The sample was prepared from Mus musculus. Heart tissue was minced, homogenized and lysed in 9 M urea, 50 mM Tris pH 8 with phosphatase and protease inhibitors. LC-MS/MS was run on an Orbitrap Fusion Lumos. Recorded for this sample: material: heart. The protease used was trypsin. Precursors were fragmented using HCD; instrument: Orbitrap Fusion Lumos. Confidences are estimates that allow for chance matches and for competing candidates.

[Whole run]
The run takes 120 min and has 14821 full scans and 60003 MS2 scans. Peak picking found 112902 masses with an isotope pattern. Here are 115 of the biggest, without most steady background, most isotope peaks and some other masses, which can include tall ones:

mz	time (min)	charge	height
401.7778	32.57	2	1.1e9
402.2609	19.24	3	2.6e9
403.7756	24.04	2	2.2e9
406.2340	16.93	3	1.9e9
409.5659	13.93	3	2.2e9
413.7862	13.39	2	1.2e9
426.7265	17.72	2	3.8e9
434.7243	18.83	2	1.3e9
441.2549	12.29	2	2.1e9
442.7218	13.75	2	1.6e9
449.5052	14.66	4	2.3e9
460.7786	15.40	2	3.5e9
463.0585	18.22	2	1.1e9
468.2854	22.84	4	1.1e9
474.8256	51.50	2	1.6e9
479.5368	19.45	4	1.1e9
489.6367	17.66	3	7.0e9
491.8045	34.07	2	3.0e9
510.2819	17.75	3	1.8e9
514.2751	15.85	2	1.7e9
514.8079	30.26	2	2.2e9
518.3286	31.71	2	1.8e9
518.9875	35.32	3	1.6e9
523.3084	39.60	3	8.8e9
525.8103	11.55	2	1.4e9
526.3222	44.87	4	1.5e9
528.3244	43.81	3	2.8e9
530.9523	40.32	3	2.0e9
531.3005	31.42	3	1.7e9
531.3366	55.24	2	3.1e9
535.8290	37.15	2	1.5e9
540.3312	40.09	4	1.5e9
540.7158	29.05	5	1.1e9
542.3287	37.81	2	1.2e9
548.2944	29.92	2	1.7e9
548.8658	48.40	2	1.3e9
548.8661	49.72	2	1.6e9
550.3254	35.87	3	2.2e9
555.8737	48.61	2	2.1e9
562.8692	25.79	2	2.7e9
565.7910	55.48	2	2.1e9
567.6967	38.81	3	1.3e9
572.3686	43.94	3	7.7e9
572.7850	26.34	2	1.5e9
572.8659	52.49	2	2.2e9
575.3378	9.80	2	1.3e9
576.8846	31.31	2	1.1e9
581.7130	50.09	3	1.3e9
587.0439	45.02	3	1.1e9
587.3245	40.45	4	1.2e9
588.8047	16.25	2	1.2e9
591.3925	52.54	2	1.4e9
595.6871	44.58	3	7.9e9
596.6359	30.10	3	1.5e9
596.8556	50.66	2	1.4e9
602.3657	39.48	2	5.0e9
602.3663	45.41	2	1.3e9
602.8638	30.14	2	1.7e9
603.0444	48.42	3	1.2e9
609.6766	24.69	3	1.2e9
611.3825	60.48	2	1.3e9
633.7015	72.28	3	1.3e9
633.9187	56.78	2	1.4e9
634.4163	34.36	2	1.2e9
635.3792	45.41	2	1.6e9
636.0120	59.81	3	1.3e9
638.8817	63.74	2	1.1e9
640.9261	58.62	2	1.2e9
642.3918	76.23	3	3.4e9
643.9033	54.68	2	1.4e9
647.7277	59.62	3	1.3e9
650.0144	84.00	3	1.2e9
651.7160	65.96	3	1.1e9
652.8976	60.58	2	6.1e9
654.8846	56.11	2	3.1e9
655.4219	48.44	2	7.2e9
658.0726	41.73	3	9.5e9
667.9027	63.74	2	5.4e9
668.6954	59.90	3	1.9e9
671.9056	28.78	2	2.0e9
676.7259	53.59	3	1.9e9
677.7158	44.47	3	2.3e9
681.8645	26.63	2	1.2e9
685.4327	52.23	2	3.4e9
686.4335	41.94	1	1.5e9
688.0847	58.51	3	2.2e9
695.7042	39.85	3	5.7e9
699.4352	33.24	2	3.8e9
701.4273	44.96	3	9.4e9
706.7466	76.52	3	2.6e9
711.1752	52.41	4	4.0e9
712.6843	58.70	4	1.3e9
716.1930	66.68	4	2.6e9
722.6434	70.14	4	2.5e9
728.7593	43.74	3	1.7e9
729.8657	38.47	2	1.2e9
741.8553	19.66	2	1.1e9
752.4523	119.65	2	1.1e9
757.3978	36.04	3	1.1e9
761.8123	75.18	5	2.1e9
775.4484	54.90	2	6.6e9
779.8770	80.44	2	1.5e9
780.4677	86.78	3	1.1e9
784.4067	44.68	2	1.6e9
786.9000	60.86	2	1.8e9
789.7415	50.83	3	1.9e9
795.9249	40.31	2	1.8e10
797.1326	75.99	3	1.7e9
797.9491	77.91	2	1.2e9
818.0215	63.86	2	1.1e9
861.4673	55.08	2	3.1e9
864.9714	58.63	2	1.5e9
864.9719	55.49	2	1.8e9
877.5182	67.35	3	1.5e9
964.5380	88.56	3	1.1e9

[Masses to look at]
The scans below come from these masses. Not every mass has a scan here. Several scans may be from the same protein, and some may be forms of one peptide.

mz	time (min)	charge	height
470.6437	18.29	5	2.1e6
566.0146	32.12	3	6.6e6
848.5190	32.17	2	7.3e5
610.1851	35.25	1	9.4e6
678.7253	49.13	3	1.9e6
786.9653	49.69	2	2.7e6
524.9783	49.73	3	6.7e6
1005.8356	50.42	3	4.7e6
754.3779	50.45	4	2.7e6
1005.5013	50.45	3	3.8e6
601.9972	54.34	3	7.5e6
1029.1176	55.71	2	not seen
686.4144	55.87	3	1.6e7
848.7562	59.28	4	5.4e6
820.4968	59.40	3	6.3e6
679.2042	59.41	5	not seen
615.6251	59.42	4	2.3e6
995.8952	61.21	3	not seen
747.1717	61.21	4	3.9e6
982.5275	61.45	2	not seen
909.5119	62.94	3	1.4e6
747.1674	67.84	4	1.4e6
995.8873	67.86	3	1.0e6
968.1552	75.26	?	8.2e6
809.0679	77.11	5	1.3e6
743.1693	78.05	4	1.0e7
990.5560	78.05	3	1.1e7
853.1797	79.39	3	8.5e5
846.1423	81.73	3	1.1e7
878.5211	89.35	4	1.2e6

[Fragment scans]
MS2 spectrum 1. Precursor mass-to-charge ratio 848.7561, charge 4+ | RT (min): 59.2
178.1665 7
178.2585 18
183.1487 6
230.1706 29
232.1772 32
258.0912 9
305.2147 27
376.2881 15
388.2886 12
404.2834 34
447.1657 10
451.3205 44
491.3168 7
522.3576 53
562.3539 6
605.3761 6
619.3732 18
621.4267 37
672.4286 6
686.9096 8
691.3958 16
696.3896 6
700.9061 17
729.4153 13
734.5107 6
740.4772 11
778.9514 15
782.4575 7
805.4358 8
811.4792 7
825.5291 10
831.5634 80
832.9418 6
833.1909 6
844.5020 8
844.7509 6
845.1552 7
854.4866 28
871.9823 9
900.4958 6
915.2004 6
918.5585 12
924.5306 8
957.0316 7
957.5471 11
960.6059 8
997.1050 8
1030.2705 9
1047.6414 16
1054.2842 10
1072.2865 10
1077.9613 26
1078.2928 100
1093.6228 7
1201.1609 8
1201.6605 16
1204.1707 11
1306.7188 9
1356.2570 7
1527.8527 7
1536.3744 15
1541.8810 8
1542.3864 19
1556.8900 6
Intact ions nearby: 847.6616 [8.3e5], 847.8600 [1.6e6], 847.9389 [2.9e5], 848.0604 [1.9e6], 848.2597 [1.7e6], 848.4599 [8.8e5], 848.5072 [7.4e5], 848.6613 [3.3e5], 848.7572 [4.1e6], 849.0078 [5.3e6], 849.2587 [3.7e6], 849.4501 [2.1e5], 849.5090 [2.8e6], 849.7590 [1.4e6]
Match: [+304.2071]-VSAENK[+304.2071]YGVGEGLK[+304.2071]SEPIVAK[+304.2071]
Est. probability: 99%
Peak identities:
mz,ion
305.2147,cleaved tag
376.2881,a1
404.2834,b1
451.3205,y1
491.3168,b2
522.3576,y2
562.3539,b3
619.3732,b6++
621.4267,y3
691.3958,b4
700.9061,b7++
729.4153,b8++
734.5107,y4
740.4772,y8++
778.9514,b9++
782.4575,b14+++
805.4358,b5
811.4792,b15+++
825.5291,y10++
831.5634,y5
844.5020,precursor-NH3++++
844.7509,precursor-NH3++++ M+1
854.4866,b16+++
871.9823,b11++
900.4958,b12++
918.5585,y12++
924.5306,b18+++
957.0316,b13++
957.5471,b19+++
960.6059,y6
1047.6414,y7
1556.8900,b9

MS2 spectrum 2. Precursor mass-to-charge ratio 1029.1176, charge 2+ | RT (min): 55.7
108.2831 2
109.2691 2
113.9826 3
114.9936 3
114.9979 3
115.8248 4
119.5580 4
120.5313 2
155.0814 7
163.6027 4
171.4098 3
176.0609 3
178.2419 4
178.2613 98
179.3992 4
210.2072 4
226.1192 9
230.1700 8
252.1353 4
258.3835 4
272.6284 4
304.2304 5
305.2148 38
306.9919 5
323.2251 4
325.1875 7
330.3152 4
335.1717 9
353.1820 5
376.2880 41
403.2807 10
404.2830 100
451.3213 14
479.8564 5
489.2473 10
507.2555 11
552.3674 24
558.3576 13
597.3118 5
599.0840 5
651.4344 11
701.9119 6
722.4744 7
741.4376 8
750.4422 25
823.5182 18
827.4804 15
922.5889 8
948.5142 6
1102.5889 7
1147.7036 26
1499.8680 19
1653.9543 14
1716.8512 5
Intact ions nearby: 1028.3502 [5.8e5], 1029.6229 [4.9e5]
Match: [+304.2071]-VPGPPGTPQVTAVTK[+304.2071]
Est. probability: 99%
Peak identities:
mz,ion
155.0814,int PG
226.1192,int PQ
252.1353,int PGP
305.2148,cleaved tag
325.1875,int PQV
353.1820,int PPGT
376.2880,a1
404.2830,b1
451.3213,y1
507.2555,int PGPPGT
552.3674,y2
558.3576,b3
651.4344,y3
701.9119,y11++
722.4744,y4
741.4376,y12-H2O++
750.4422,y12++
823.5182,y5
827.4804,y14++
922.5889,y6
1147.7036,y8
1499.8680,y12
1653.9543,y14

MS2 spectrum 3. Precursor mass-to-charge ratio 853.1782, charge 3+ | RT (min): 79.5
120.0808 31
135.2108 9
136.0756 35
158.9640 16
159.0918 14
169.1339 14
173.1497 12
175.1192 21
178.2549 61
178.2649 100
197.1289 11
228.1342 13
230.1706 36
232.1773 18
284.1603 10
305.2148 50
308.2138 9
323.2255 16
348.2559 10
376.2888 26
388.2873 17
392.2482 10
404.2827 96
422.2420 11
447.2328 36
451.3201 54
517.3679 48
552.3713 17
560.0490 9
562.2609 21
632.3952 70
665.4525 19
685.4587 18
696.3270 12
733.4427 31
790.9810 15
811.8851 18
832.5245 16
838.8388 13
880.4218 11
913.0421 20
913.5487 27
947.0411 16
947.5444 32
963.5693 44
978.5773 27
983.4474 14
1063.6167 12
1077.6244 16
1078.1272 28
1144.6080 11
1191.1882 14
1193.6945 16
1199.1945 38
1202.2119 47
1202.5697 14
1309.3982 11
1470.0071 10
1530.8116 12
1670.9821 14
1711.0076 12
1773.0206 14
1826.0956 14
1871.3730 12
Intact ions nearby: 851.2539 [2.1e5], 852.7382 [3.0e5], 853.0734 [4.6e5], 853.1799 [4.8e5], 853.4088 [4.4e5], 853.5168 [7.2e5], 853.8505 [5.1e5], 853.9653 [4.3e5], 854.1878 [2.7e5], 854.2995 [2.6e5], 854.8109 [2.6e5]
Match: [+304.2071]-VLDTPGPVLNLRPTDITK[+304.2071]
Est. probability: 99%
Peak identities:
mz,ion
305.2148,cleaved tag
376.2888,a1
404.2827,b1
451.3201,y1
517.3679,b2
552.3713,y2
632.3952,b3
665.4525,y3
733.4427,b4
913.0421,y14++
913.5487,y14++ M+1
947.0411,b15++
947.5444,b15++ M+1
963.5693,y15++
978.5773,y6
1077.6244,y17++
1078.1272,y17++ M+1
1711.0076,y13-NH3

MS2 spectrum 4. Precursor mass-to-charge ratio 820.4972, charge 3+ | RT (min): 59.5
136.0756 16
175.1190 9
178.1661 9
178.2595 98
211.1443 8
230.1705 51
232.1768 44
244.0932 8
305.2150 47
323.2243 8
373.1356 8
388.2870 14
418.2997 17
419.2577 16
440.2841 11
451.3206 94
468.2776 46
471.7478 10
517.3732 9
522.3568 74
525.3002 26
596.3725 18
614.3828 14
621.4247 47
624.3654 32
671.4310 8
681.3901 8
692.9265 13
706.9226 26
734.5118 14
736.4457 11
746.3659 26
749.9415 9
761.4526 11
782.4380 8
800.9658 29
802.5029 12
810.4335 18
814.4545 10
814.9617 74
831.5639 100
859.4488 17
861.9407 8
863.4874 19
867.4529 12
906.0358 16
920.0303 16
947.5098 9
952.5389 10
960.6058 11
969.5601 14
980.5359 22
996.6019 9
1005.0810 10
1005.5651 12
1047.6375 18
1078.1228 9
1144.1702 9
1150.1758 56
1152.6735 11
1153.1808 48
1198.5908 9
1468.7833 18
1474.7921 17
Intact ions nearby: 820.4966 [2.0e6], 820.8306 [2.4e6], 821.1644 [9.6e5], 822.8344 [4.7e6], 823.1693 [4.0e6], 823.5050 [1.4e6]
Compared with scan 1, the neutral mass is about 932.53 Da lighter. Recurring here: that scan's y1, y2, y3, y4, y5, y6 and y7. Moved by the same mass: that scan's b9 to 624.3654 (b3 here).
Match: [+304.2071]-YGVGEGLK[+304.2071]SEPIVAK[+304.2071]
Est. probability: 99%
Peak identities:
mz,ion
136.0756,Imm-Y
211.1443,int PI
244.0932,int GEG
305.2150,cleaved tag
440.2841,a1
451.3206,y1
468.2776,b1
522.3568,y2
525.3002,b2
596.3725,a3
621.4247,y3
624.3654,b3
681.3901,b4
706.9226,b8++
734.5118,y4
782.4380,a5
810.4335,b5
814.9617,b10++
831.5639,y5
863.4874,b11++
867.4529,b6
920.0303,b12++
952.5389,a7
960.6058,y6
969.5601,b13++
980.5359,b7
996.6019,y14++
1005.0810,b14++
1047.6375,y7

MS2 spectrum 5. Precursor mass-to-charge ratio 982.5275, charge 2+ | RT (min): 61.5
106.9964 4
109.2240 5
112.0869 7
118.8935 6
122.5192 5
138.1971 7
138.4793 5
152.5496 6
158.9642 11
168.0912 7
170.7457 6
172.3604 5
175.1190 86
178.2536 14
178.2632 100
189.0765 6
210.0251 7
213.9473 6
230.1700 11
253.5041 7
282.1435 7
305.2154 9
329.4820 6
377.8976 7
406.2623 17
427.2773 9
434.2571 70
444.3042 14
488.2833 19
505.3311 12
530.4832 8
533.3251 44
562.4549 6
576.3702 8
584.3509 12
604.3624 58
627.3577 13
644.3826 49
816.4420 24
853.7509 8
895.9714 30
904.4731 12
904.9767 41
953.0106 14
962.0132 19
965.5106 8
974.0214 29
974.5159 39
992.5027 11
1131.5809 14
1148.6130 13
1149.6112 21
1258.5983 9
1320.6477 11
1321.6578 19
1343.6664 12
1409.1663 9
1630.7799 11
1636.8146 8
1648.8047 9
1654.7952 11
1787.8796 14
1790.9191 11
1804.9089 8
Match: [+304.2071]-EVAPDFELDAELRR
Est. probability: 99%
Peak identities:
mz,ion
112.0869,Imm-R-NH3
175.1190,y1
305.2154,cleaved tag
406.2623,a1
427.2773,y3-NH3
434.2571,b1
444.3042,y3
505.3311,a2
533.3251,b2
576.3702,a3
604.3624,b3
627.3577,y5-NH3
644.3826,y5
816.4420,b5
1131.5809,y9-NH3
1148.6130,y9
1343.6664,y11-NH3

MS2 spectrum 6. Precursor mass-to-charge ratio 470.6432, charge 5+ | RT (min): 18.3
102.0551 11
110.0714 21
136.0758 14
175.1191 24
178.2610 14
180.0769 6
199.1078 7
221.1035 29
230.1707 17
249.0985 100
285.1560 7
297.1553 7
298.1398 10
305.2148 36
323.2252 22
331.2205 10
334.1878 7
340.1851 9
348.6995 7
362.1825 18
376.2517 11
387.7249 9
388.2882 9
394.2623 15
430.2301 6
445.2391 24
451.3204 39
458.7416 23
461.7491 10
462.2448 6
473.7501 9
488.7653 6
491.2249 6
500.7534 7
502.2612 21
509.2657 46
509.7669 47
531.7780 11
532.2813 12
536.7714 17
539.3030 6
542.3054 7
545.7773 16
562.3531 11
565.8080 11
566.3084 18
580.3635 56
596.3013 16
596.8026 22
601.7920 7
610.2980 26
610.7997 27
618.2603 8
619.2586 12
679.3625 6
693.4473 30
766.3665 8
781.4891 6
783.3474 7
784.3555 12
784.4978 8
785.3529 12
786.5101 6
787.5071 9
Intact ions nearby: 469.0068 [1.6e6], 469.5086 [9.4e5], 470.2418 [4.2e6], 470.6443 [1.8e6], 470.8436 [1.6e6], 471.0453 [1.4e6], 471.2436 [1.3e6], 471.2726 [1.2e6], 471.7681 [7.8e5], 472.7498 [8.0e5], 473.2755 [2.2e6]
Match: [+304.2071]-RPTDDGGSEITGYHVERR
Est. probability: 99%
Peak identities:
mz,ion
102.0551,Imm-E
110.0714,Imm-H
136.0758,Imm-Y
175.1191,y1
305.2148,cleaved tag
331.2205,y2
340.1851,y5-NH3++
348.6995,y5++
387.7249,b4++
430.2301,y6++
445.2391,b5++
458.7416,y7++
473.7501,b6++
500.7534,y8-NH3++
502.2612,b7++
509.2657,y8++
509.7669,y8++ M+1
536.7714,b8-H2O++
542.3054,y4-NH3
545.7773,b8++
565.8080,y9++
610.2980,b9++
610.7997,b9++ M+1
679.3625,y5-NH3

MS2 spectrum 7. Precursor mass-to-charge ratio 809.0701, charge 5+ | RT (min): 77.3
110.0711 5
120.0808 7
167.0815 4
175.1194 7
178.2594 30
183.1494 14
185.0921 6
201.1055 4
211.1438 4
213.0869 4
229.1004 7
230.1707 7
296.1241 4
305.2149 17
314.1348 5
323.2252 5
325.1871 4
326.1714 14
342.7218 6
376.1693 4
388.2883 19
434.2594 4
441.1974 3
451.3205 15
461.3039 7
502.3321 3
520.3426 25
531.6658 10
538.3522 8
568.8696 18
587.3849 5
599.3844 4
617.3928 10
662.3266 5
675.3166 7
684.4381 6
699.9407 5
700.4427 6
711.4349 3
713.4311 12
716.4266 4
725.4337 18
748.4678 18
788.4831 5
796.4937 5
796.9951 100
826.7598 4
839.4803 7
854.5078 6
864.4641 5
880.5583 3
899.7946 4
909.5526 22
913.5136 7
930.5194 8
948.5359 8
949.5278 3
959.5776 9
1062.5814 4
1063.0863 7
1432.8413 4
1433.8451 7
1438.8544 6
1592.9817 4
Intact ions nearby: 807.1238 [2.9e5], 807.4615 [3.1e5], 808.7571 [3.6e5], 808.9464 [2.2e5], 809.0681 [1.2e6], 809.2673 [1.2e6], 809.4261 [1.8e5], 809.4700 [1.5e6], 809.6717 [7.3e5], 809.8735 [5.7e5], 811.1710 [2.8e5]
Match: SK[+304.2071]PSK[+304.2071]PSEPMFALDPIDPPGK[+304.2071]PVPLNITR
Est. probability: 99%
Peak identities:
mz,ion
120.0808,Imm-F
167.0815,int PS-H2O
175.1194,y1
183.1494,int PI-CO
185.0921,int PS
201.1055,int PM-CO
211.1438,int PI
213.0869,int DP
229.1004,int PM
296.1241,int PSE-H2O
305.2149,cleaved tag
314.1348,int PSE
325.1871,int PLN
326.1714,int LDP
376.1693,int PMF
441.1974,int DPID
502.3321,b2-H2O
520.3426,b2
531.6658,y12+++
568.8696,b5++
587.3849,int PGK[+304.2071]
599.3844,b3-H2O
617.3928,b3
675.3166,int PMFALD
684.4381,int PPGK[+304.2071]
699.9407,y10++
700.4427,y10++ M+1
713.4311,y6
716.4266,b8-H2O++
725.4337,b8++
748.4678,y11++
788.4831,y12-NH3++
796.9951,y12++
839.4803,b10++
854.5078,y13++
880.5583,int PPGK[+304.2071]PV
909.5526,y8
930.5194,int PSK[+304.2071]PSE
948.5359,b12++
959.5776,y15++
1062.5814,b14++
1063.0863,b14++ M+1
1432.8413,b8-NH3
1433.8451,b8-NH3 M+1
1592.9817,y12

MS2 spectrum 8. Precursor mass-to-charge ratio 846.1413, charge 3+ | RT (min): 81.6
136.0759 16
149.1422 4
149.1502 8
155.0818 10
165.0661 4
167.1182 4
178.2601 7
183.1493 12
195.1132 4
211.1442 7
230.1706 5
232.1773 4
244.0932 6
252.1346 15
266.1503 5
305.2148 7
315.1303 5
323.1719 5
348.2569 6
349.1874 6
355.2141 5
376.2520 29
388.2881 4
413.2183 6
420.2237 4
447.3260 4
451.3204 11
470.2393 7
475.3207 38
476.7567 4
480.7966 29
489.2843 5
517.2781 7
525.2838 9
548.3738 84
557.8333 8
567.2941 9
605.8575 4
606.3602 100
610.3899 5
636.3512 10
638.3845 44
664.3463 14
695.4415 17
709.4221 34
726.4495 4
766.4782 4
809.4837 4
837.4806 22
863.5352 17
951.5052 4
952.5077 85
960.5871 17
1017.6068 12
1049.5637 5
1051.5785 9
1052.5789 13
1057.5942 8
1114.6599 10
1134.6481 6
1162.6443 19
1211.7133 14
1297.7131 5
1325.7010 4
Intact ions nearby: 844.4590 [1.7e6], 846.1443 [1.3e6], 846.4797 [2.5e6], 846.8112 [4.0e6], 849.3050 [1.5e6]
Match: [+304.2071]-AVYAQDPLYPPGPPAFPK[+304.2071]
Est. probability: 99%
Peak identities:
mz,ion
136.0759,Imm-Y
155.0818,int PG
167.1182,int PP-CO
183.1493,int PL-CO
195.1132,int PP
211.1442,int PL
244.0932,int QD
252.1346,int PPG
266.1503,int PPA
305.2148,cleaved tag
315.1303,int AQD
323.1719,int GPPA
348.2569,a1
349.1874,int PPGP
376.2520,b1
413.2183,int PPAF
420.2237,int PGPPA
447.3260,a2
451.3204,y1
475.3207,b2
480.7966,y6++
517.2781,int PPGPPA
548.3738,y2
557.8333,y8++
567.2941,int PGPPAF
606.3602,y9++
610.3899,a3
638.3845,b3
695.4415,y3
709.4221,b4
766.4782,y4
809.4837,a5
837.4806,b5
863.5352,y5
952.5077,b6
960.5871,y6
1017.6068,y7
1049.5637,b7
1114.6599,y8
1134.6481,a8
1162.6443,b8
1211.7133,y9
1297.7131,a9
1325.7010,b9

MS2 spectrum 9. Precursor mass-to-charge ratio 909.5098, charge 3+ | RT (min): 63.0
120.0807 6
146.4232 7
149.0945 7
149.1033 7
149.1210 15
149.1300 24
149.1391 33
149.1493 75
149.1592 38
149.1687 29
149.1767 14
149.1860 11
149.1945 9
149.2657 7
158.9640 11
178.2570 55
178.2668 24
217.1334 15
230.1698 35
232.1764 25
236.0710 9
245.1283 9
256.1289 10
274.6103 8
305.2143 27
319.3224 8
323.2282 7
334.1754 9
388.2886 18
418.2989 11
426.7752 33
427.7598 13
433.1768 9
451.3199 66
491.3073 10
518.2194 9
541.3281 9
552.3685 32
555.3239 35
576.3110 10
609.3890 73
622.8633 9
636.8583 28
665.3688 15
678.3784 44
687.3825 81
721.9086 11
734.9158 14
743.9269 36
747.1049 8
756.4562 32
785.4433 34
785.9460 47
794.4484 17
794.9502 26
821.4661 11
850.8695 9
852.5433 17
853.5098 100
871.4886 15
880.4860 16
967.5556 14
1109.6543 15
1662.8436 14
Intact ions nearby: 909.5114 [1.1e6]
Match: [+304.2071]-K[+304.2071]DAGEYTITATNPFGTK[+304.2071]
Est. probability: 99%
Peak identities:
mz,ion
120.0807,Imm-F
217.1334,int PF-CO
245.1283,int PF
305.2143,cleaved tag
426.7752,b2++
451.3199,y1
552.3685,y2
555.3239,b5++
609.3890,y3
636.8583,b6++
678.3784,b7-H2O++
687.3825,b7++
734.9158,b8-H2O++
743.9269,b8++
756.4562,y4
785.4433,b9-H2O++
785.9460,b9-H2O++ M+1
794.4484,b9++
794.9502,b9++ M+1
852.5433,b2
853.5098,y5
871.4886,b11-H2O++
880.4860,b11++
967.5556,y6
1109.6543,b5

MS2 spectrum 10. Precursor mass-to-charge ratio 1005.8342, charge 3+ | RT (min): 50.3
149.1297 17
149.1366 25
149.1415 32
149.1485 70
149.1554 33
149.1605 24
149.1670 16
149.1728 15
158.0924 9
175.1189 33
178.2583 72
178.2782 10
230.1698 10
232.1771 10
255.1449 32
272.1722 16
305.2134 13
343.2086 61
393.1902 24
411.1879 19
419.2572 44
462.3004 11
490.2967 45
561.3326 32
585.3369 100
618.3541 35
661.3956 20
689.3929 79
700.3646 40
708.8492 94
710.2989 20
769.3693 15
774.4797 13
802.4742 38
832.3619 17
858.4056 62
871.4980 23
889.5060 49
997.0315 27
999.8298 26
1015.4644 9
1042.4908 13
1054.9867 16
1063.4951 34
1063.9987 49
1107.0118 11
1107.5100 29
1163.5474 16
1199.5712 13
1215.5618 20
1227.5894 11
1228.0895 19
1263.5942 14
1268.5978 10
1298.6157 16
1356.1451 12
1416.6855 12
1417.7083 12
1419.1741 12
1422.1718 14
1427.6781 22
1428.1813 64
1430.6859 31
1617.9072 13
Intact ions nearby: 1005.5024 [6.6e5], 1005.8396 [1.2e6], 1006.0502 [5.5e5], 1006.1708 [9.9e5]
Match: [+304.2071]-NAAGAISPPSEPSDAITC[+57.0215]RDDLEAPR isolated at M+1
Est. probability: 99%
Peak identities:
mz,ion
158.0924,y1-NH3
175.1189,y1
255.1449,y2-NH3
272.1722,y2
305.2134,cleaved tag
343.2086,y3
411.1879,int PPSE
419.2572,b1
462.3004,a2
490.2967,b2
561.3326,b3
585.3369,y5
618.3541,b4
661.3956,a5
689.3929,b5
700.3646,y6
708.8492,y12++
774.4797,a6
802.4742,b6
858.4056,y15++
871.4980,b7-H2O
889.5060,b7
999.8298,precursor-NH3+++
1054.9867,y19-NH3++
1063.4951,y19++
1063.9987,y19++ M+1
1107.0118,y20++
1107.5100,y20++ M+1
1163.5474,y21++
1227.5894,y23++
1228.0895,y23++ M+1
1298.6157,y25++
1416.6855,y12

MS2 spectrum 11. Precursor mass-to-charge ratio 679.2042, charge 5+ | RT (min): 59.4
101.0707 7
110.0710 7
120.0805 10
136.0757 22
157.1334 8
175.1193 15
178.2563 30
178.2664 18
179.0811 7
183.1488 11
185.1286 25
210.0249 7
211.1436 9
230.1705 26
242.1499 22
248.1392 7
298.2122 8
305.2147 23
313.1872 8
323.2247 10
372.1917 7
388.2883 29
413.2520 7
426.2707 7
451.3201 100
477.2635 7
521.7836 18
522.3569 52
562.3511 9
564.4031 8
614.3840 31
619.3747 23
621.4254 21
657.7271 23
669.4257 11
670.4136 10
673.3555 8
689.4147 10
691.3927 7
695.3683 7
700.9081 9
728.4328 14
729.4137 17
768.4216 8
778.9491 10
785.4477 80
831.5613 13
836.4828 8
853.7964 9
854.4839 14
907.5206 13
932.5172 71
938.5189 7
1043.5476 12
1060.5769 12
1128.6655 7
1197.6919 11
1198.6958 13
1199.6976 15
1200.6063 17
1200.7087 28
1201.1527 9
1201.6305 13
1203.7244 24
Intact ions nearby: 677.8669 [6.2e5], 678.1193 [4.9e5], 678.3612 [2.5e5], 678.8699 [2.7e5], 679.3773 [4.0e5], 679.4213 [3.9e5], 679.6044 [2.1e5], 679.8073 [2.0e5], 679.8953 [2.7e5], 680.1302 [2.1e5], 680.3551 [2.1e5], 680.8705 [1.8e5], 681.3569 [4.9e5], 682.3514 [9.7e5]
Same neutral mass as scan 1, in a different charge state and at about the same time. Recurring here: that scan's b7++, b8++, b9++, b16+++, y1, y2, y3 and y5.
Match: [+304.2071]-VSAENK[+304.2071]YGVGEGLK[+304.2071]SEPIVAK[+304.2071]
Est. probability: 99%
Peak identities:
mz,ion
136.0757,Imm-Y
305.2147,cleaved tag
451.3201,y1
522.3569,y2
562.3511,b3
619.3747,b6++
621.4254,y3
691.3927,b4
700.9081,b7++
729.4137,b8++
778.9491,b9++
831.5613,y5
854.4839,b16+++

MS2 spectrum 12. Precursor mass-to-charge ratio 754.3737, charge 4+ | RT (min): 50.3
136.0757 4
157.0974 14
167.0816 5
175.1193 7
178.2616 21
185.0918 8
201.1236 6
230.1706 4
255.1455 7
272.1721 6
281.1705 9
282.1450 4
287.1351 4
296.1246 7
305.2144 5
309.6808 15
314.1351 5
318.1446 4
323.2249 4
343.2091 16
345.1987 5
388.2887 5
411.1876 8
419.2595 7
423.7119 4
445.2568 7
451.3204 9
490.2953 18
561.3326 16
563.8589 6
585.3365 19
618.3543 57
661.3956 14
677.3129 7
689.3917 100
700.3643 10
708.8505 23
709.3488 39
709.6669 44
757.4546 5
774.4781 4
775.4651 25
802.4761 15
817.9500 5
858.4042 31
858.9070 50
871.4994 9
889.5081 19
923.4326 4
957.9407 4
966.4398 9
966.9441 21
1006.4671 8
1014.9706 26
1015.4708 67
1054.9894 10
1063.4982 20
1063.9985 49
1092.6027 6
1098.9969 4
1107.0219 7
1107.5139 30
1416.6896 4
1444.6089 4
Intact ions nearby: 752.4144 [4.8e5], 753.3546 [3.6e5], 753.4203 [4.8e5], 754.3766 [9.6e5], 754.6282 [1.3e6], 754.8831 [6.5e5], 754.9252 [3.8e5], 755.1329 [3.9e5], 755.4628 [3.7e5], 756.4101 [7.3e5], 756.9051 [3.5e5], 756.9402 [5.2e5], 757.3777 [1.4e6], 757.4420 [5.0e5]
Match: [+304.2071]-NAAGAISPPSEPSDAITC[+57.0215]RDDLEAPR
Est. probability: 99%
Peak identities:
mz,ion
157.0974,int SP-CO
167.0816,int SP-H2O
175.1193,y1
185.0918,int SP
201.1236,int IS
255.1455,y2-NH3
272.1721,y2
282.1450,int SPP
296.1246,int PSE-H2O
305.2144,cleaved tag
314.1351,int PSE
343.2091,y3
411.1876,int PPSE
419.2595,b1
490.2953,b2
561.3326,b3
585.3365,y5
618.3543,b4
661.3956,a5
689.3917,b5
700.3643,y6
708.8505,y12++
709.3488,y12++ M+1
774.4781,a6
802.4761,b6
858.4042,y15++
858.9070,y15++ M+1
871.4994,b7-H2O
889.5081,b7
966.4398,y17++
966.9441,y17++ M+1
1014.9706,y18++
1054.9894,y19-NH3++
1063.4982,y19++
1107.0219,y20++
1416.6896,y12

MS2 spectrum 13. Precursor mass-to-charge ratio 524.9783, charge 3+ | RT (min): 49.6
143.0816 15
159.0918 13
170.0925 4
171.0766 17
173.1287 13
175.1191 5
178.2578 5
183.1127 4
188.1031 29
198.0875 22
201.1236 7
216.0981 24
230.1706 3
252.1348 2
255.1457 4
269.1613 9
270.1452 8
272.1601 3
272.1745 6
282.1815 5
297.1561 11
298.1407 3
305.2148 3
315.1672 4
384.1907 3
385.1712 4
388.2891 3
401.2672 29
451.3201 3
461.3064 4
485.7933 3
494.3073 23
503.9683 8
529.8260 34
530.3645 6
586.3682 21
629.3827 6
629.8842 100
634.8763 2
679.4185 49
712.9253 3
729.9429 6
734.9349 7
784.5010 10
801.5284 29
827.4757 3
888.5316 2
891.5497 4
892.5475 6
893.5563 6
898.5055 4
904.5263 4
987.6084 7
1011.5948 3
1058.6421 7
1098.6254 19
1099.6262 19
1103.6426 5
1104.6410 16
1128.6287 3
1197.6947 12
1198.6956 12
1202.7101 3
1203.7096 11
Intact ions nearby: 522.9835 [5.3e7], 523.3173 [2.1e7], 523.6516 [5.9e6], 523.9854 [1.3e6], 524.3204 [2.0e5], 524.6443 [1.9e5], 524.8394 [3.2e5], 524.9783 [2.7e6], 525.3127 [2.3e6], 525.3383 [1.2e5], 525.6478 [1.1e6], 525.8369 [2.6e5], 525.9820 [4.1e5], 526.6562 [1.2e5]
Match: NTVSLAWPK[+304.2071]PR
Est. probability: 99%
Peak identities:
mz,ion
159.0918,Imm-W
173.1287,int TV-CO
175.1191,y1
183.1127,int TV-H2O
188.1031,a2
198.0875,b2-H2O
201.1236,int TV
216.0981,b2
255.1457,y2-NH3
272.1601,int SLA
272.1745,y2
297.1561,b3-H2O
298.1407,b3-NH3
305.2148,cleaved tag
315.1672,b3
384.1907,b4-H2O
385.1712,b4-NH3
401.2672,y4++
485.7933,y5-NH3++
494.3073,y5++
529.8260,y6++
530.3645,int PK[+304.2071]
586.3682,y7++
629.8842,y8++
679.4185,y9++
729.9429,y10++
784.5010,y4-NH3
801.5284,y4
987.6084,y5
1058.6421,y6

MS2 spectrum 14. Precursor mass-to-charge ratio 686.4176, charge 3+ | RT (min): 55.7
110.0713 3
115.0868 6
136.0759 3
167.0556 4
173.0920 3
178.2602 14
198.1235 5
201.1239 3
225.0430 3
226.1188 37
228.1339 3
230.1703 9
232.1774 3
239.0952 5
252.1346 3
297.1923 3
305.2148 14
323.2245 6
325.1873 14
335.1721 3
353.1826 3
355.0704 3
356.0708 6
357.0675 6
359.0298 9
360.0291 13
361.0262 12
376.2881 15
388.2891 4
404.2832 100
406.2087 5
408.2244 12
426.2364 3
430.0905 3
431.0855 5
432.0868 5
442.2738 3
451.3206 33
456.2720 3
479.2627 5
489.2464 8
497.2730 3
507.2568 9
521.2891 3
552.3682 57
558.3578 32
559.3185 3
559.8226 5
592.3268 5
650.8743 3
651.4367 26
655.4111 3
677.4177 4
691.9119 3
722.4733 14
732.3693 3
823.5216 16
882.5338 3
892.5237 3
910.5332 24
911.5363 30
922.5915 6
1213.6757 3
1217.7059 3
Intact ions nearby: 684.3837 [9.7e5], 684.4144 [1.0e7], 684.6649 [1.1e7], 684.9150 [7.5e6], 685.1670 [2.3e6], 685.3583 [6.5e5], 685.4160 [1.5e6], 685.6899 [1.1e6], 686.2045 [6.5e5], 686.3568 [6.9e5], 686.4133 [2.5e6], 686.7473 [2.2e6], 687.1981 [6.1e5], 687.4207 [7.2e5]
The same neutral mass as scan 2, at another charge and at about the same time. Recurring here: that scan's b1, b3, y1, y2, y3, y4, y5 and y6.
Match: [+304.2071]-VPGPPGTPQVTAVTK[+304.2071]
Est. probability: 99%
Peak identities:
mz,ion
173.0920,int TA
198.1235,int PQ-CO
201.1239,int VT
226.1188,int PQ
228.1339,int QV
252.1346,int PGP
305.2148,cleaved tag
325.1873,int PQV
353.1826,int PPGT
376.2881,a1
404.2832,b1
406.2087,int PGPPG
426.2364,int TPQV
451.3206,y1
497.2730,int PQVTA
507.2568,int PGPPGT
552.3682,y2
558.3578,b3
651.4367,y3
655.4111,b4
722.4733,y4
823.5216,y5
882.5338,a7
892.5237,b7-H2O
910.5332,b7
922.5915,y6

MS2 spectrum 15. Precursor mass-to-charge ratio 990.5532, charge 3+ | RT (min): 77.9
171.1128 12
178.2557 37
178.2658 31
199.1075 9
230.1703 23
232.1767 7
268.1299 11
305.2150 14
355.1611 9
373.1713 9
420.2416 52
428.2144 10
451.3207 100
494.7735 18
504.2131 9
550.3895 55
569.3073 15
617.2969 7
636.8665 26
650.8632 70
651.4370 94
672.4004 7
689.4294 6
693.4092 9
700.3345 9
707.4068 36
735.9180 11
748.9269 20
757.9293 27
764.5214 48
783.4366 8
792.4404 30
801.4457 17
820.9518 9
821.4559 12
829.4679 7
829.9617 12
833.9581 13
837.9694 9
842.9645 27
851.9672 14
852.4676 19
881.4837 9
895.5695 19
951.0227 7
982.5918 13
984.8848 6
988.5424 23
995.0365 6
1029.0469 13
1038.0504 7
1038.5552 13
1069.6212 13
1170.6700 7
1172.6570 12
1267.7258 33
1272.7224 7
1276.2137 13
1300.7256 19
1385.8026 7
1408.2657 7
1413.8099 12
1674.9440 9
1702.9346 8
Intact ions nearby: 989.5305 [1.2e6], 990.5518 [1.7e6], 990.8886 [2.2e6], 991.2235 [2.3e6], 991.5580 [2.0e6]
Match: [+304.2071]-DIRPSDIAQITSTPTSSMLTVK[+304.2071]
Est. probability: 99%
Peak identities:
mz,ion
171.1128,int TP-CO
199.1075,int TP
305.2150,cleaved tag
373.1713,int PTSS
420.2416,b1
428.2144,int DIAQ
451.3207,y1
494.7735,b6++
504.2131,int PTSSM
550.3895,y2
617.2969,int PTSSML
650.8632,b9++
651.4370,y3
672.4004,b3-NH3
689.4294,b3
707.4068,b10++
748.9269,b11-H2O++
757.9293,b11++
764.5214,y4
792.4404,b12-H2O++
801.4457,b12++
842.9645,b13-H2O++
851.9672,b13++
852.4676,b13++ M+1
895.5695,y5
951.0227,b15++
982.5918,y6
984.8848,precursor-NH3+++
988.5424,b6
1029.0469,b17-H2O++
1038.0504,b17++
1038.5552,b17++ M+1
1069.6212,y7
1170.6700,y8
1172.6570,b8
1267.7258,y9
1272.7224,a9
1300.7256,b9
1385.8026,a10
1413.8099,b10
1674.9440,a13
1702.9346,b13

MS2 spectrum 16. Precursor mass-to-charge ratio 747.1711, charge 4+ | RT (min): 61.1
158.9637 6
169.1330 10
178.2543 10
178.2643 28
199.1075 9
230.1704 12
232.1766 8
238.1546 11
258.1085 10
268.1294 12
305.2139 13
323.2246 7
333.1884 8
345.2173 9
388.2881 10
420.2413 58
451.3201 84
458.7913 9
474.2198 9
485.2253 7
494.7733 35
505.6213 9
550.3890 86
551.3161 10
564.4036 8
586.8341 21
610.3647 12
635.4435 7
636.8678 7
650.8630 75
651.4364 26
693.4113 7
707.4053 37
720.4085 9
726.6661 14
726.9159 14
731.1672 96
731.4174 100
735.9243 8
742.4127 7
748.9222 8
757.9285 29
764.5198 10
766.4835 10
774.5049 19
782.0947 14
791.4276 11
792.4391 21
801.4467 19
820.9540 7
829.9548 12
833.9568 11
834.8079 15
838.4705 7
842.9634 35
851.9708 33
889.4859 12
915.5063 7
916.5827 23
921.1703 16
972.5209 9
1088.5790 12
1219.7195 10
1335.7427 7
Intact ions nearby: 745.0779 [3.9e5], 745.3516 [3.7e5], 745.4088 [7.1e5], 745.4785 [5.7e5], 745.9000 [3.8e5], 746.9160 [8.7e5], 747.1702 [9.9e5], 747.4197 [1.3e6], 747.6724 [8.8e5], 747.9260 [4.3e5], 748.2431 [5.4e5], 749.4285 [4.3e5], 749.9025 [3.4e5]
Relative to scan 15, this peptide measures about 16.02 Da heavier. Shared peaks include that scan's b10++, b11++, b12++, b13++, y1, y2, y3 and y4.
Match: [+304.2071]-DIRPSDIAQITSTPTSSM[+15.9949]LTVK[+304.2071]
Est. probability: 99%
Peak identities:
mz,ion
199.1075,int TP
305.2139,cleaved tag
345.2173,b3++
420.2413,b1
451.3201,y1
494.7733,b6++
550.3890,y2
551.3161,b7++
586.8341,b8++
650.8630,b9++
651.4364,y3
707.4053,b10++
731.1672,precursor-CH4SO++++
731.4174,precursor-CH4SO++++ M+1
748.9222,b11-H2O++
757.9285,b11++
764.5198,y4
792.4391,b12-H2O++
801.4467,b12++
842.9634,b13-H2O++
851.9708,b13++
1219.7195,y9-CH4SO

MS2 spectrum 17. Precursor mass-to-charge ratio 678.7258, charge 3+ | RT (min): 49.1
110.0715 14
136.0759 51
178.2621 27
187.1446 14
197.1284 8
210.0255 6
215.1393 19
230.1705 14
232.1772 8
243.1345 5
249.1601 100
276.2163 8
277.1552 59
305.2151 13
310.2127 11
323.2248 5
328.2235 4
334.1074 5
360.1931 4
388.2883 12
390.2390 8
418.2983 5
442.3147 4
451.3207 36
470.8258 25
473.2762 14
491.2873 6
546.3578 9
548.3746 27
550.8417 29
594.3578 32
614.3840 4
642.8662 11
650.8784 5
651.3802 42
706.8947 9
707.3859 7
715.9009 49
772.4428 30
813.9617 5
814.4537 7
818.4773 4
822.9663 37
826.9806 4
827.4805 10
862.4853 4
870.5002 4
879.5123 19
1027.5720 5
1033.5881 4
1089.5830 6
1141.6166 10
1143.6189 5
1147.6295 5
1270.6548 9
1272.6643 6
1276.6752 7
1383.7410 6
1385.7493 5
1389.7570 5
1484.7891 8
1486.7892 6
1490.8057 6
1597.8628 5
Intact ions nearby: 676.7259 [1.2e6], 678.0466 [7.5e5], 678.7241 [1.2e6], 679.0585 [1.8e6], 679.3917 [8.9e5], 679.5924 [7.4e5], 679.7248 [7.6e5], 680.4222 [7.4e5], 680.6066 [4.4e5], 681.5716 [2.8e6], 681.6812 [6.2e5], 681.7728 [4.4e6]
Match: YILTLENSC[+57.0215]GK[+304.2071]K[+304.2071]
Est. probability: 99%
Peak identities:
mz,ion
136.0759,Imm-Y
187.1446,int LT-CO
197.1284,int LT-H2O
215.1393,int LT
243.1345,int LE
249.1601,a2
277.1552,b2
305.2151,cleaved tag
310.2127,int ILT-H2O
328.2235,int ILT
390.2390,b3
442.3147,y2++
451.3207,y1
470.8258,y3++
473.2762,b4-H2O
491.2873,b4
550.8417,y4++
594.3578,y5++
642.8662,y6-NH3++
651.3802,y6++
706.8947,y7-H2O++
707.3859,y7-NH3++
715.9009,y7++
772.4428,y8++
813.9617,y9-H2O++
814.4537,y9-NH3++
822.9663,y9++
870.5002,y10-H2O++
879.5123,y10++

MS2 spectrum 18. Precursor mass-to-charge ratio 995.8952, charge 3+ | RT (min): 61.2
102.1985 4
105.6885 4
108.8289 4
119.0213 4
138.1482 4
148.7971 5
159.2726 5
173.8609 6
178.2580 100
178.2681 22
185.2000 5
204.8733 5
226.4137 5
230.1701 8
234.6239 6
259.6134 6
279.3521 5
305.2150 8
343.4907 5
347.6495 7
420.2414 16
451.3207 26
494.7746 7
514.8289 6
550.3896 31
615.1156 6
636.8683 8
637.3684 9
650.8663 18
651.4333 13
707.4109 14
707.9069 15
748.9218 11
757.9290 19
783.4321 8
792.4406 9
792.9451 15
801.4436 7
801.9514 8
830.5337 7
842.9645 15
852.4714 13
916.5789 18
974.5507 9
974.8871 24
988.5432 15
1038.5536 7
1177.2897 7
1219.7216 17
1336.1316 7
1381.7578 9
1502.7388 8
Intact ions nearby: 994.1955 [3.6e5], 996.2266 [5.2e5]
Same neutral mass as scan 16, in a different charge state and at about the same time. The peaks in common include that scan's b6++, b9++, b10++, b11++, b12++, y1, y2 and y3.
Match: [+304.2071]-DIRPSDIAQITSTPTSSM[+15.9949]LTVK[+304.2071]
Est. probability: 90%
Peak identities:
mz,ion
305.2150,cleaved tag
420.2414,b1
451.3207,y1
494.7746,b6++
550.3896,y2
650.8663,b9++
651.4333,y3
707.4109,b10++
707.9069,b10++ M+1
748.9218,b11-H2O++
757.9290,b11++
792.4406,b12-H2O++
792.9451,b12-NH3++
801.4436,b12++
801.9514,b12++ M+1
842.9645,b13-H2O++
974.5507,precursor-CH4SO+++
974.8871,precursor-CH4SO+++ M+1
988.5432,b6
1219.7216,y9-CH4SO

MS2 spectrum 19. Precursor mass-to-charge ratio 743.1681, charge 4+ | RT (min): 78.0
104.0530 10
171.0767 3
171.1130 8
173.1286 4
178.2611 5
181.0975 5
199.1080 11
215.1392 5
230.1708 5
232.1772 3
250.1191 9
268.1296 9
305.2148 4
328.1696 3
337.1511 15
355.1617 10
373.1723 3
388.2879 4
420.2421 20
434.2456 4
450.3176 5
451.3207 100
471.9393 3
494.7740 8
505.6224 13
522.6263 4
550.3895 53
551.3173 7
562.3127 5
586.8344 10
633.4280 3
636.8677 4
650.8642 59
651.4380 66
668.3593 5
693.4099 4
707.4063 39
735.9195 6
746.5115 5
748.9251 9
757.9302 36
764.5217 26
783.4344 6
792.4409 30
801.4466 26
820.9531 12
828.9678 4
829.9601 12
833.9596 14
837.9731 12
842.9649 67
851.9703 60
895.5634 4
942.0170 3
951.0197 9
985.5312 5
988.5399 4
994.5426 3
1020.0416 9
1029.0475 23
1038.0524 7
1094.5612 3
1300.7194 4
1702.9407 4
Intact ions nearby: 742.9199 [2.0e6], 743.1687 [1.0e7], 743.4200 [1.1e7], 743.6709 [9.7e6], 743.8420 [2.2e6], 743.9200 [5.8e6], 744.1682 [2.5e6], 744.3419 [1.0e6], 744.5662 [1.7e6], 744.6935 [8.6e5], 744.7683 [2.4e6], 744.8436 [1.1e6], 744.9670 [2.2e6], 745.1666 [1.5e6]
Same neutral mass as scan 15, in a different charge state and at about the same time. Shared peaks include scan 15's b13++, b15++, b17++, y1, y2, y3, y4 and y5.
Match: [+304.2071]-DIRPSDIAQITSTPTSSMLTVK[+304.2071]
Est. probability: 99%
Peak identities:
mz,ion
104.0530,Imm-M
171.1130,int TP-CO
181.0975,int TP-H2O
199.1080,int TP
215.1392,int IT
305.2148,cleaved tag
373.1723,int PTSS
420.2421,b1
451.3207,y1
494.7740,b6++
550.3895,y2
551.3173,b7++
586.8344,b8++
633.4280,y3-H2O
650.8642,b9++
651.4380,y3
707.4063,b10++
746.5115,y4-H2O
748.9251,b11-H2O++
757.9302,b11++
764.5217,y4
792.4409,b12-H2O++
801.4466,b12++
842.9649,b13-H2O++
851.9703,b13++
895.5634,y5
942.0170,b15-H2O++
951.0197,b15++
985.5312,b16-H2O++
988.5399,b6
994.5426,b16++
1029.0475,b17-H2O++
1038.0524,b17++
1094.5612,b18-H2O++
1300.7194,b9
1702.9407,b13

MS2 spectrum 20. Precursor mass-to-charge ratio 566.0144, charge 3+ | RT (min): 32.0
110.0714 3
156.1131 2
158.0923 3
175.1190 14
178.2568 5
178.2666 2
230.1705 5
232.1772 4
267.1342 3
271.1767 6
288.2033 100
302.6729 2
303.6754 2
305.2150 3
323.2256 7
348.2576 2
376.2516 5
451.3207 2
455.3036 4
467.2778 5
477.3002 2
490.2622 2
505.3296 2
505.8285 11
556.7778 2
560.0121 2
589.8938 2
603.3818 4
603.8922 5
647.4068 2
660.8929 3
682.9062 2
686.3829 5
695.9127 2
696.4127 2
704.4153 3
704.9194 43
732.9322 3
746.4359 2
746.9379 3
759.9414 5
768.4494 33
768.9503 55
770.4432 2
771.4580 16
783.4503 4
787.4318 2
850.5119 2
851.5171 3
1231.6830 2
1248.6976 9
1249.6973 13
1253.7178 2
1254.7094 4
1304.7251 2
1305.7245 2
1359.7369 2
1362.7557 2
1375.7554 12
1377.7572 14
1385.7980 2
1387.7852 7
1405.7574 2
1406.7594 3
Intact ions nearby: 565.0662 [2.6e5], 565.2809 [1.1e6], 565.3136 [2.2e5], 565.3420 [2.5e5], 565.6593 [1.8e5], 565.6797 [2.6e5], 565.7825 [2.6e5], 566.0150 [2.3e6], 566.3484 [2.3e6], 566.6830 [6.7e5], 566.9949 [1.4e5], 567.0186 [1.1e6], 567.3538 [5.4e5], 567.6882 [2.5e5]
Match: [+304.2071]-ATK[+304.2071]TPVSDLR
Est. probability: 99%
Peak identities:
mz,ion
158.0923,y1-NH3
175.1190,y1
271.1767,y2-NH3
288.2033,y2
305.2150,cleaved tag
348.2576,a1
376.2516,b1
455.3036,b3++
477.3002,b2
490.2622,y4
505.8285,b4++
560.0121,precursor-H2O+++
603.8922,b6++
647.4068,b7++
660.8929,y9++
686.3829,y6
695.9127,b8-H2O++
696.4127,b8-H2O++ M+1
704.9194,b8++
787.4318,y7

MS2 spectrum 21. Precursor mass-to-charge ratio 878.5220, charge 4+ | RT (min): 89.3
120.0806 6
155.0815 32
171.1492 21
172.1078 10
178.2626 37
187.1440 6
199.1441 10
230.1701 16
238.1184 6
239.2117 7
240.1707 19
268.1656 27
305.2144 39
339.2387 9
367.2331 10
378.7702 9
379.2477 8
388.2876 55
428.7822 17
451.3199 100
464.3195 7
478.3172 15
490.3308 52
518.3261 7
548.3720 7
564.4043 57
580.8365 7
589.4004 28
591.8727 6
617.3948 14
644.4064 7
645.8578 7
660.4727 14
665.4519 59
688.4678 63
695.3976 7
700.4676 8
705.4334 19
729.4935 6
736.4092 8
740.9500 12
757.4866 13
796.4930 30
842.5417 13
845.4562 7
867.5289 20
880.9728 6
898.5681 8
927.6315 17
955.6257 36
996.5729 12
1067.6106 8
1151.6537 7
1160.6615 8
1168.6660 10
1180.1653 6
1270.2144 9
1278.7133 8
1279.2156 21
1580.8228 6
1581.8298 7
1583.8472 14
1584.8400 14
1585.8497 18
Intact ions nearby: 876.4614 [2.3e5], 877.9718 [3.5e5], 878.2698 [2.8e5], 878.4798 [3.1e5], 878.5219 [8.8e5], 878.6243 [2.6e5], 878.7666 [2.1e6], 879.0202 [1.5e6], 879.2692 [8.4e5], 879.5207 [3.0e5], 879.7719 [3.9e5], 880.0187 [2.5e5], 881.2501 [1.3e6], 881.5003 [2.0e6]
Match: VVGK[+304.2071]PGIPTGPIK[+304.2071]FDEVTAEAMTLK[+304.2071]
Est. probability: 99%
Peak identities:
mz,ion
120.0806,Imm-F
155.0815,int PG
171.1492,a2
199.1441,b2
268.1656,int PGI
305.2144,cleaved tag
451.3199,y1
478.3172,b7++
490.3308,int GK[+304.2071]
518.3261,b8-NH3++
564.4043,y2
589.4004,int VGK[+304.2071]
644.4064,int GK[+304.2071]PG
660.4727,a4
665.4519,y3
688.4678,b4
700.4676,int K[+304.2071]PGI
796.4930,y4
842.5417,b6
867.5289,y5
898.5681,int PTGPIK[+304.2071]
927.6315,a7
955.6257,b7
996.5729,y6
1067.6106,y7
1168.6660,y8
1278.7133,y18++
1279.2156,y18++ M+1

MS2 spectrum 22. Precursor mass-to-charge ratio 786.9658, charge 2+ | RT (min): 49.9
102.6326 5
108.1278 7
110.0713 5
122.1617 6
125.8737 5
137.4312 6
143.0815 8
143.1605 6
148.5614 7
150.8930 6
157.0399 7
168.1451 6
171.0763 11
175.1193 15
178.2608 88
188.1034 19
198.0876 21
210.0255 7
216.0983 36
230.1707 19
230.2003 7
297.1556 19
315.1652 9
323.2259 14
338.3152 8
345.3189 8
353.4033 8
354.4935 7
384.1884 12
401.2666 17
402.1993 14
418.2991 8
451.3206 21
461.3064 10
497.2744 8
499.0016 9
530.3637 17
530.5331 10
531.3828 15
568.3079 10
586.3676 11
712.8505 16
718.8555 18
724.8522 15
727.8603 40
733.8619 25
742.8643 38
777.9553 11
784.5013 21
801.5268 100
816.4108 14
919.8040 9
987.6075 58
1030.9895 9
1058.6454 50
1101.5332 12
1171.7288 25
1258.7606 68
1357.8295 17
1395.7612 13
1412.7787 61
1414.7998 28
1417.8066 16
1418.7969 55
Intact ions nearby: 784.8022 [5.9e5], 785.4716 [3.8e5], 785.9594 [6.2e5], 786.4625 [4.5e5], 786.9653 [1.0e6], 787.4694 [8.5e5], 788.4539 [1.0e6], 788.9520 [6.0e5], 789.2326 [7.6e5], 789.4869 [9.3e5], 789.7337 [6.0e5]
The same neutral mass as scan 13, at another charge and at about the same time. The peaks in common include scan 13's b2, b3, y1, y4, y5, y6 and y7++.
Match: NTVSLAWPK[+304.2071]PR
Est. probability: 99%
Peak identities:
mz,ion
175.1193,y1
188.1034,a2
198.0876,b2-H2O
216.0983,b2
297.1556,b3-H2O
315.1652,b3
384.1884,b4-H2O
402.1993,b4
497.2744,b5-H2O
530.3637,int PK[+304.2071]
568.3079,b6-H2O
586.3676,y7++
777.9553,precursor-H2O++
784.5013,y4-NH3
801.5268,y4
987.6075,y5
1058.6454,y6
1171.7288,y7
1258.7606,y8
1357.8295,y9

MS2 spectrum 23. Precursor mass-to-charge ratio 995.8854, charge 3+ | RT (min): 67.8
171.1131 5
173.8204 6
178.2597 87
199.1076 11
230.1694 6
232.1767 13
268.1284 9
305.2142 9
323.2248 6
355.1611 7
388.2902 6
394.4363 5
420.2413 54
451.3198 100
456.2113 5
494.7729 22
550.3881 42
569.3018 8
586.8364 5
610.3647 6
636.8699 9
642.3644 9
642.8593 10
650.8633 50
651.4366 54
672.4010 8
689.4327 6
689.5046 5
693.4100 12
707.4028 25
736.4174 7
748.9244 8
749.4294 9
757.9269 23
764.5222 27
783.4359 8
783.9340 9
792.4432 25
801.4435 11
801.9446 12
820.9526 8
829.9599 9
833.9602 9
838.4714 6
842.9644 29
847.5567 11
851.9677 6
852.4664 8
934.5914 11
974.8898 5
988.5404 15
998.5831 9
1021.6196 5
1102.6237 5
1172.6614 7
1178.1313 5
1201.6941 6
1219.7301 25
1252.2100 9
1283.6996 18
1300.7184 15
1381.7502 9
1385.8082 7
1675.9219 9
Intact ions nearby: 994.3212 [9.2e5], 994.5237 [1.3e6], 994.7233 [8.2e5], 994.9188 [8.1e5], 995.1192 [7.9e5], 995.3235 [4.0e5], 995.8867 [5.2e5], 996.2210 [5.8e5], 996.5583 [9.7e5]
The same neutral mass as scan 16, at another charge, but 7 min later. Recurring here: scan 16's b10++, b11++, b12++, b13++, y1, y2, y3 and y4.
Match: [+304.2071]-DIRPSDIAQITSTPTSSM[+15.9949]LTVK[+304.2071]
Est. probability: 99%
Peak identities:
mz,ion
171.1131,int TP-CO
199.1076,int TP
305.2142,cleaved tag
420.2413,b1
451.3198,y1
494.7729,b6++
550.3881,y2
586.8364,b8++
610.3647,y9-CH4SO++
642.3644,y9++
650.8633,b9++
651.4366,y3
672.4010,b3-NH3
689.4327,b3
707.4028,b10++
748.9244,b11-H2O++
749.4294,b11-H2O++ M+1
757.9269,b11++
764.5222,y4
792.4432,b12-H2O++
801.4435,b12++
801.9446,b12++ M+1
842.9644,b13-H2O++
847.5567,y5-CH4SO
851.9677,b13++
852.4664,b13++ M+1
934.5914,y6-CH4SO
988.5404,b6
998.5831,y6
1021.6196,y7-CH4SO
1172.6614,b8
1219.7301,y9-CH4SO
1300.7184,b9

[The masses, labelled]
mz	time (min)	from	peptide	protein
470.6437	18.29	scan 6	[+304.2071]-RPTDDGGSEITGYHVERR	Ttn
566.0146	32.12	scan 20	[+304.2071]-ATK[+304.2071]TPVSDLR	Ttn
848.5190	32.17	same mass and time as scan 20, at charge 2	[+304.2071]-ATK[+304.2071]TPVSDLR	Ttn
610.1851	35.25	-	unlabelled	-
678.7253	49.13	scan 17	YILTLENSC[+57.0215]GK[+304.2071]K[+304.2071]	Ttn
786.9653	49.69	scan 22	NTVSLAWPK[+304.2071]PR	Ttn
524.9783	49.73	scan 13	NTVSLAWPK[+304.2071]PR	Ttn
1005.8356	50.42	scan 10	[+304.2071]-NAAGAISPPSEPSDAITC[+57.0215]RDDLEAPR isolated at M+1	Ttn
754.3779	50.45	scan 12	[+304.2071]-NAAGAISPPSEPSDAITC[+57.0215]RDDLEAPR	Ttn
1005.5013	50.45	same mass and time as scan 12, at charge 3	[+304.2071]-NAAGAISPPSEPSDAITC[+57.0215]RDDLEAPR	Ttn
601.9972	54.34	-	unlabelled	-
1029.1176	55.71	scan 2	[+304.2071]-VPGPPGTPQVTAVTK[+304.2071]	Ttn
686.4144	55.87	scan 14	[+304.2071]-VPGPPGTPQVTAVTK[+304.2071]	Ttn
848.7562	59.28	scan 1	[+304.2071]-VSAENK[+304.2071]YGVGEGLK[+304.2071]SEPIVAK[+304.2071]	Ttn
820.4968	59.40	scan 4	[+304.2071]-YGVGEGLK[+304.2071]SEPIVAK[+304.2071]	Ttn
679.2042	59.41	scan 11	[+304.2071]-VSAENK[+304.2071]YGVGEGLK[+304.2071]SEPIVAK[+304.2071]	Ttn
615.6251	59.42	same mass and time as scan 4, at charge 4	[+304.2071]-YGVGEGLK[+304.2071]SEPIVAK[+304.2071]	Ttn
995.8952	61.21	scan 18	[+304.2071]-DIRPSDIAQITSTPTSSM[+15.9949]LTVK[+304.2071]	Ttn
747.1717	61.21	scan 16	[+304.2071]-DIRPSDIAQITSTPTSSM[+15.9949]LTVK[+304.2071]	Ttn
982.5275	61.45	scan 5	[+304.2071]-EVAPDFELDAELRR	Ttn
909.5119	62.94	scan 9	[+304.2071]-K[+304.2071]DAGEYTITATNPFGTK[+304.2071]	Ttn
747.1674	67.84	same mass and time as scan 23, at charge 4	[+304.2071]-DIRPSDIAQITSTPTSSM[+15.9949]LTVK[+304.2071]	Ttn
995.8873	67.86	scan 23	[+304.2071]-DIRPSDIAQITSTPTSSM[+15.9949]LTVK[+304.2071]	Ttn
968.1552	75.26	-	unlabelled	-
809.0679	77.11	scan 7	SK[+304.2071]PSK[+304.2071]PSEPMFALDPIDPPGK[+304.2071]PVPLNITR	Ttn
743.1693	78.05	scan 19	[+304.2071]-DIRPSDIAQITSTPTSSMLTVK[+304.2071]	Ttn
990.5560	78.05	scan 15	[+304.2071]-DIRPSDIAQITSTPTSSMLTVK[+304.2071]	Ttn
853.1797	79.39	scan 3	[+304.2071]-VLDTPGPVLNLRPTDITK[+304.2071]	Ttn
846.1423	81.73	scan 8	[+304.2071]-AVYAQDPLYPPGPPAFPK[+304.2071]	Ttn
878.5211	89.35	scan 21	VVGK[+304.2071]PGIPTGPIK[+304.2071]FDEVTAEAMTLK[+304.2071]	Ttn

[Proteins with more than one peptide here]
- Scans 1, 2, 3, 4, 5, 6, 7, 8, 9, 10, 11, 12, 13, 14, 15, 16, 17, 18, 19, 20, 21, 22 and 23: 15 peptides of Titin (Ttn, A2ASS6). These scans cover residues 21368-21385, 21553-21564, 21861-21885, 21939-21959, 22208-22229, 22234-22250, 22383-22400, 22410-22419, 22560-22573, 22653-22670, 22768-22778, 23047-23061, 23131-23159 and 23224-23249 of its 35213 residues.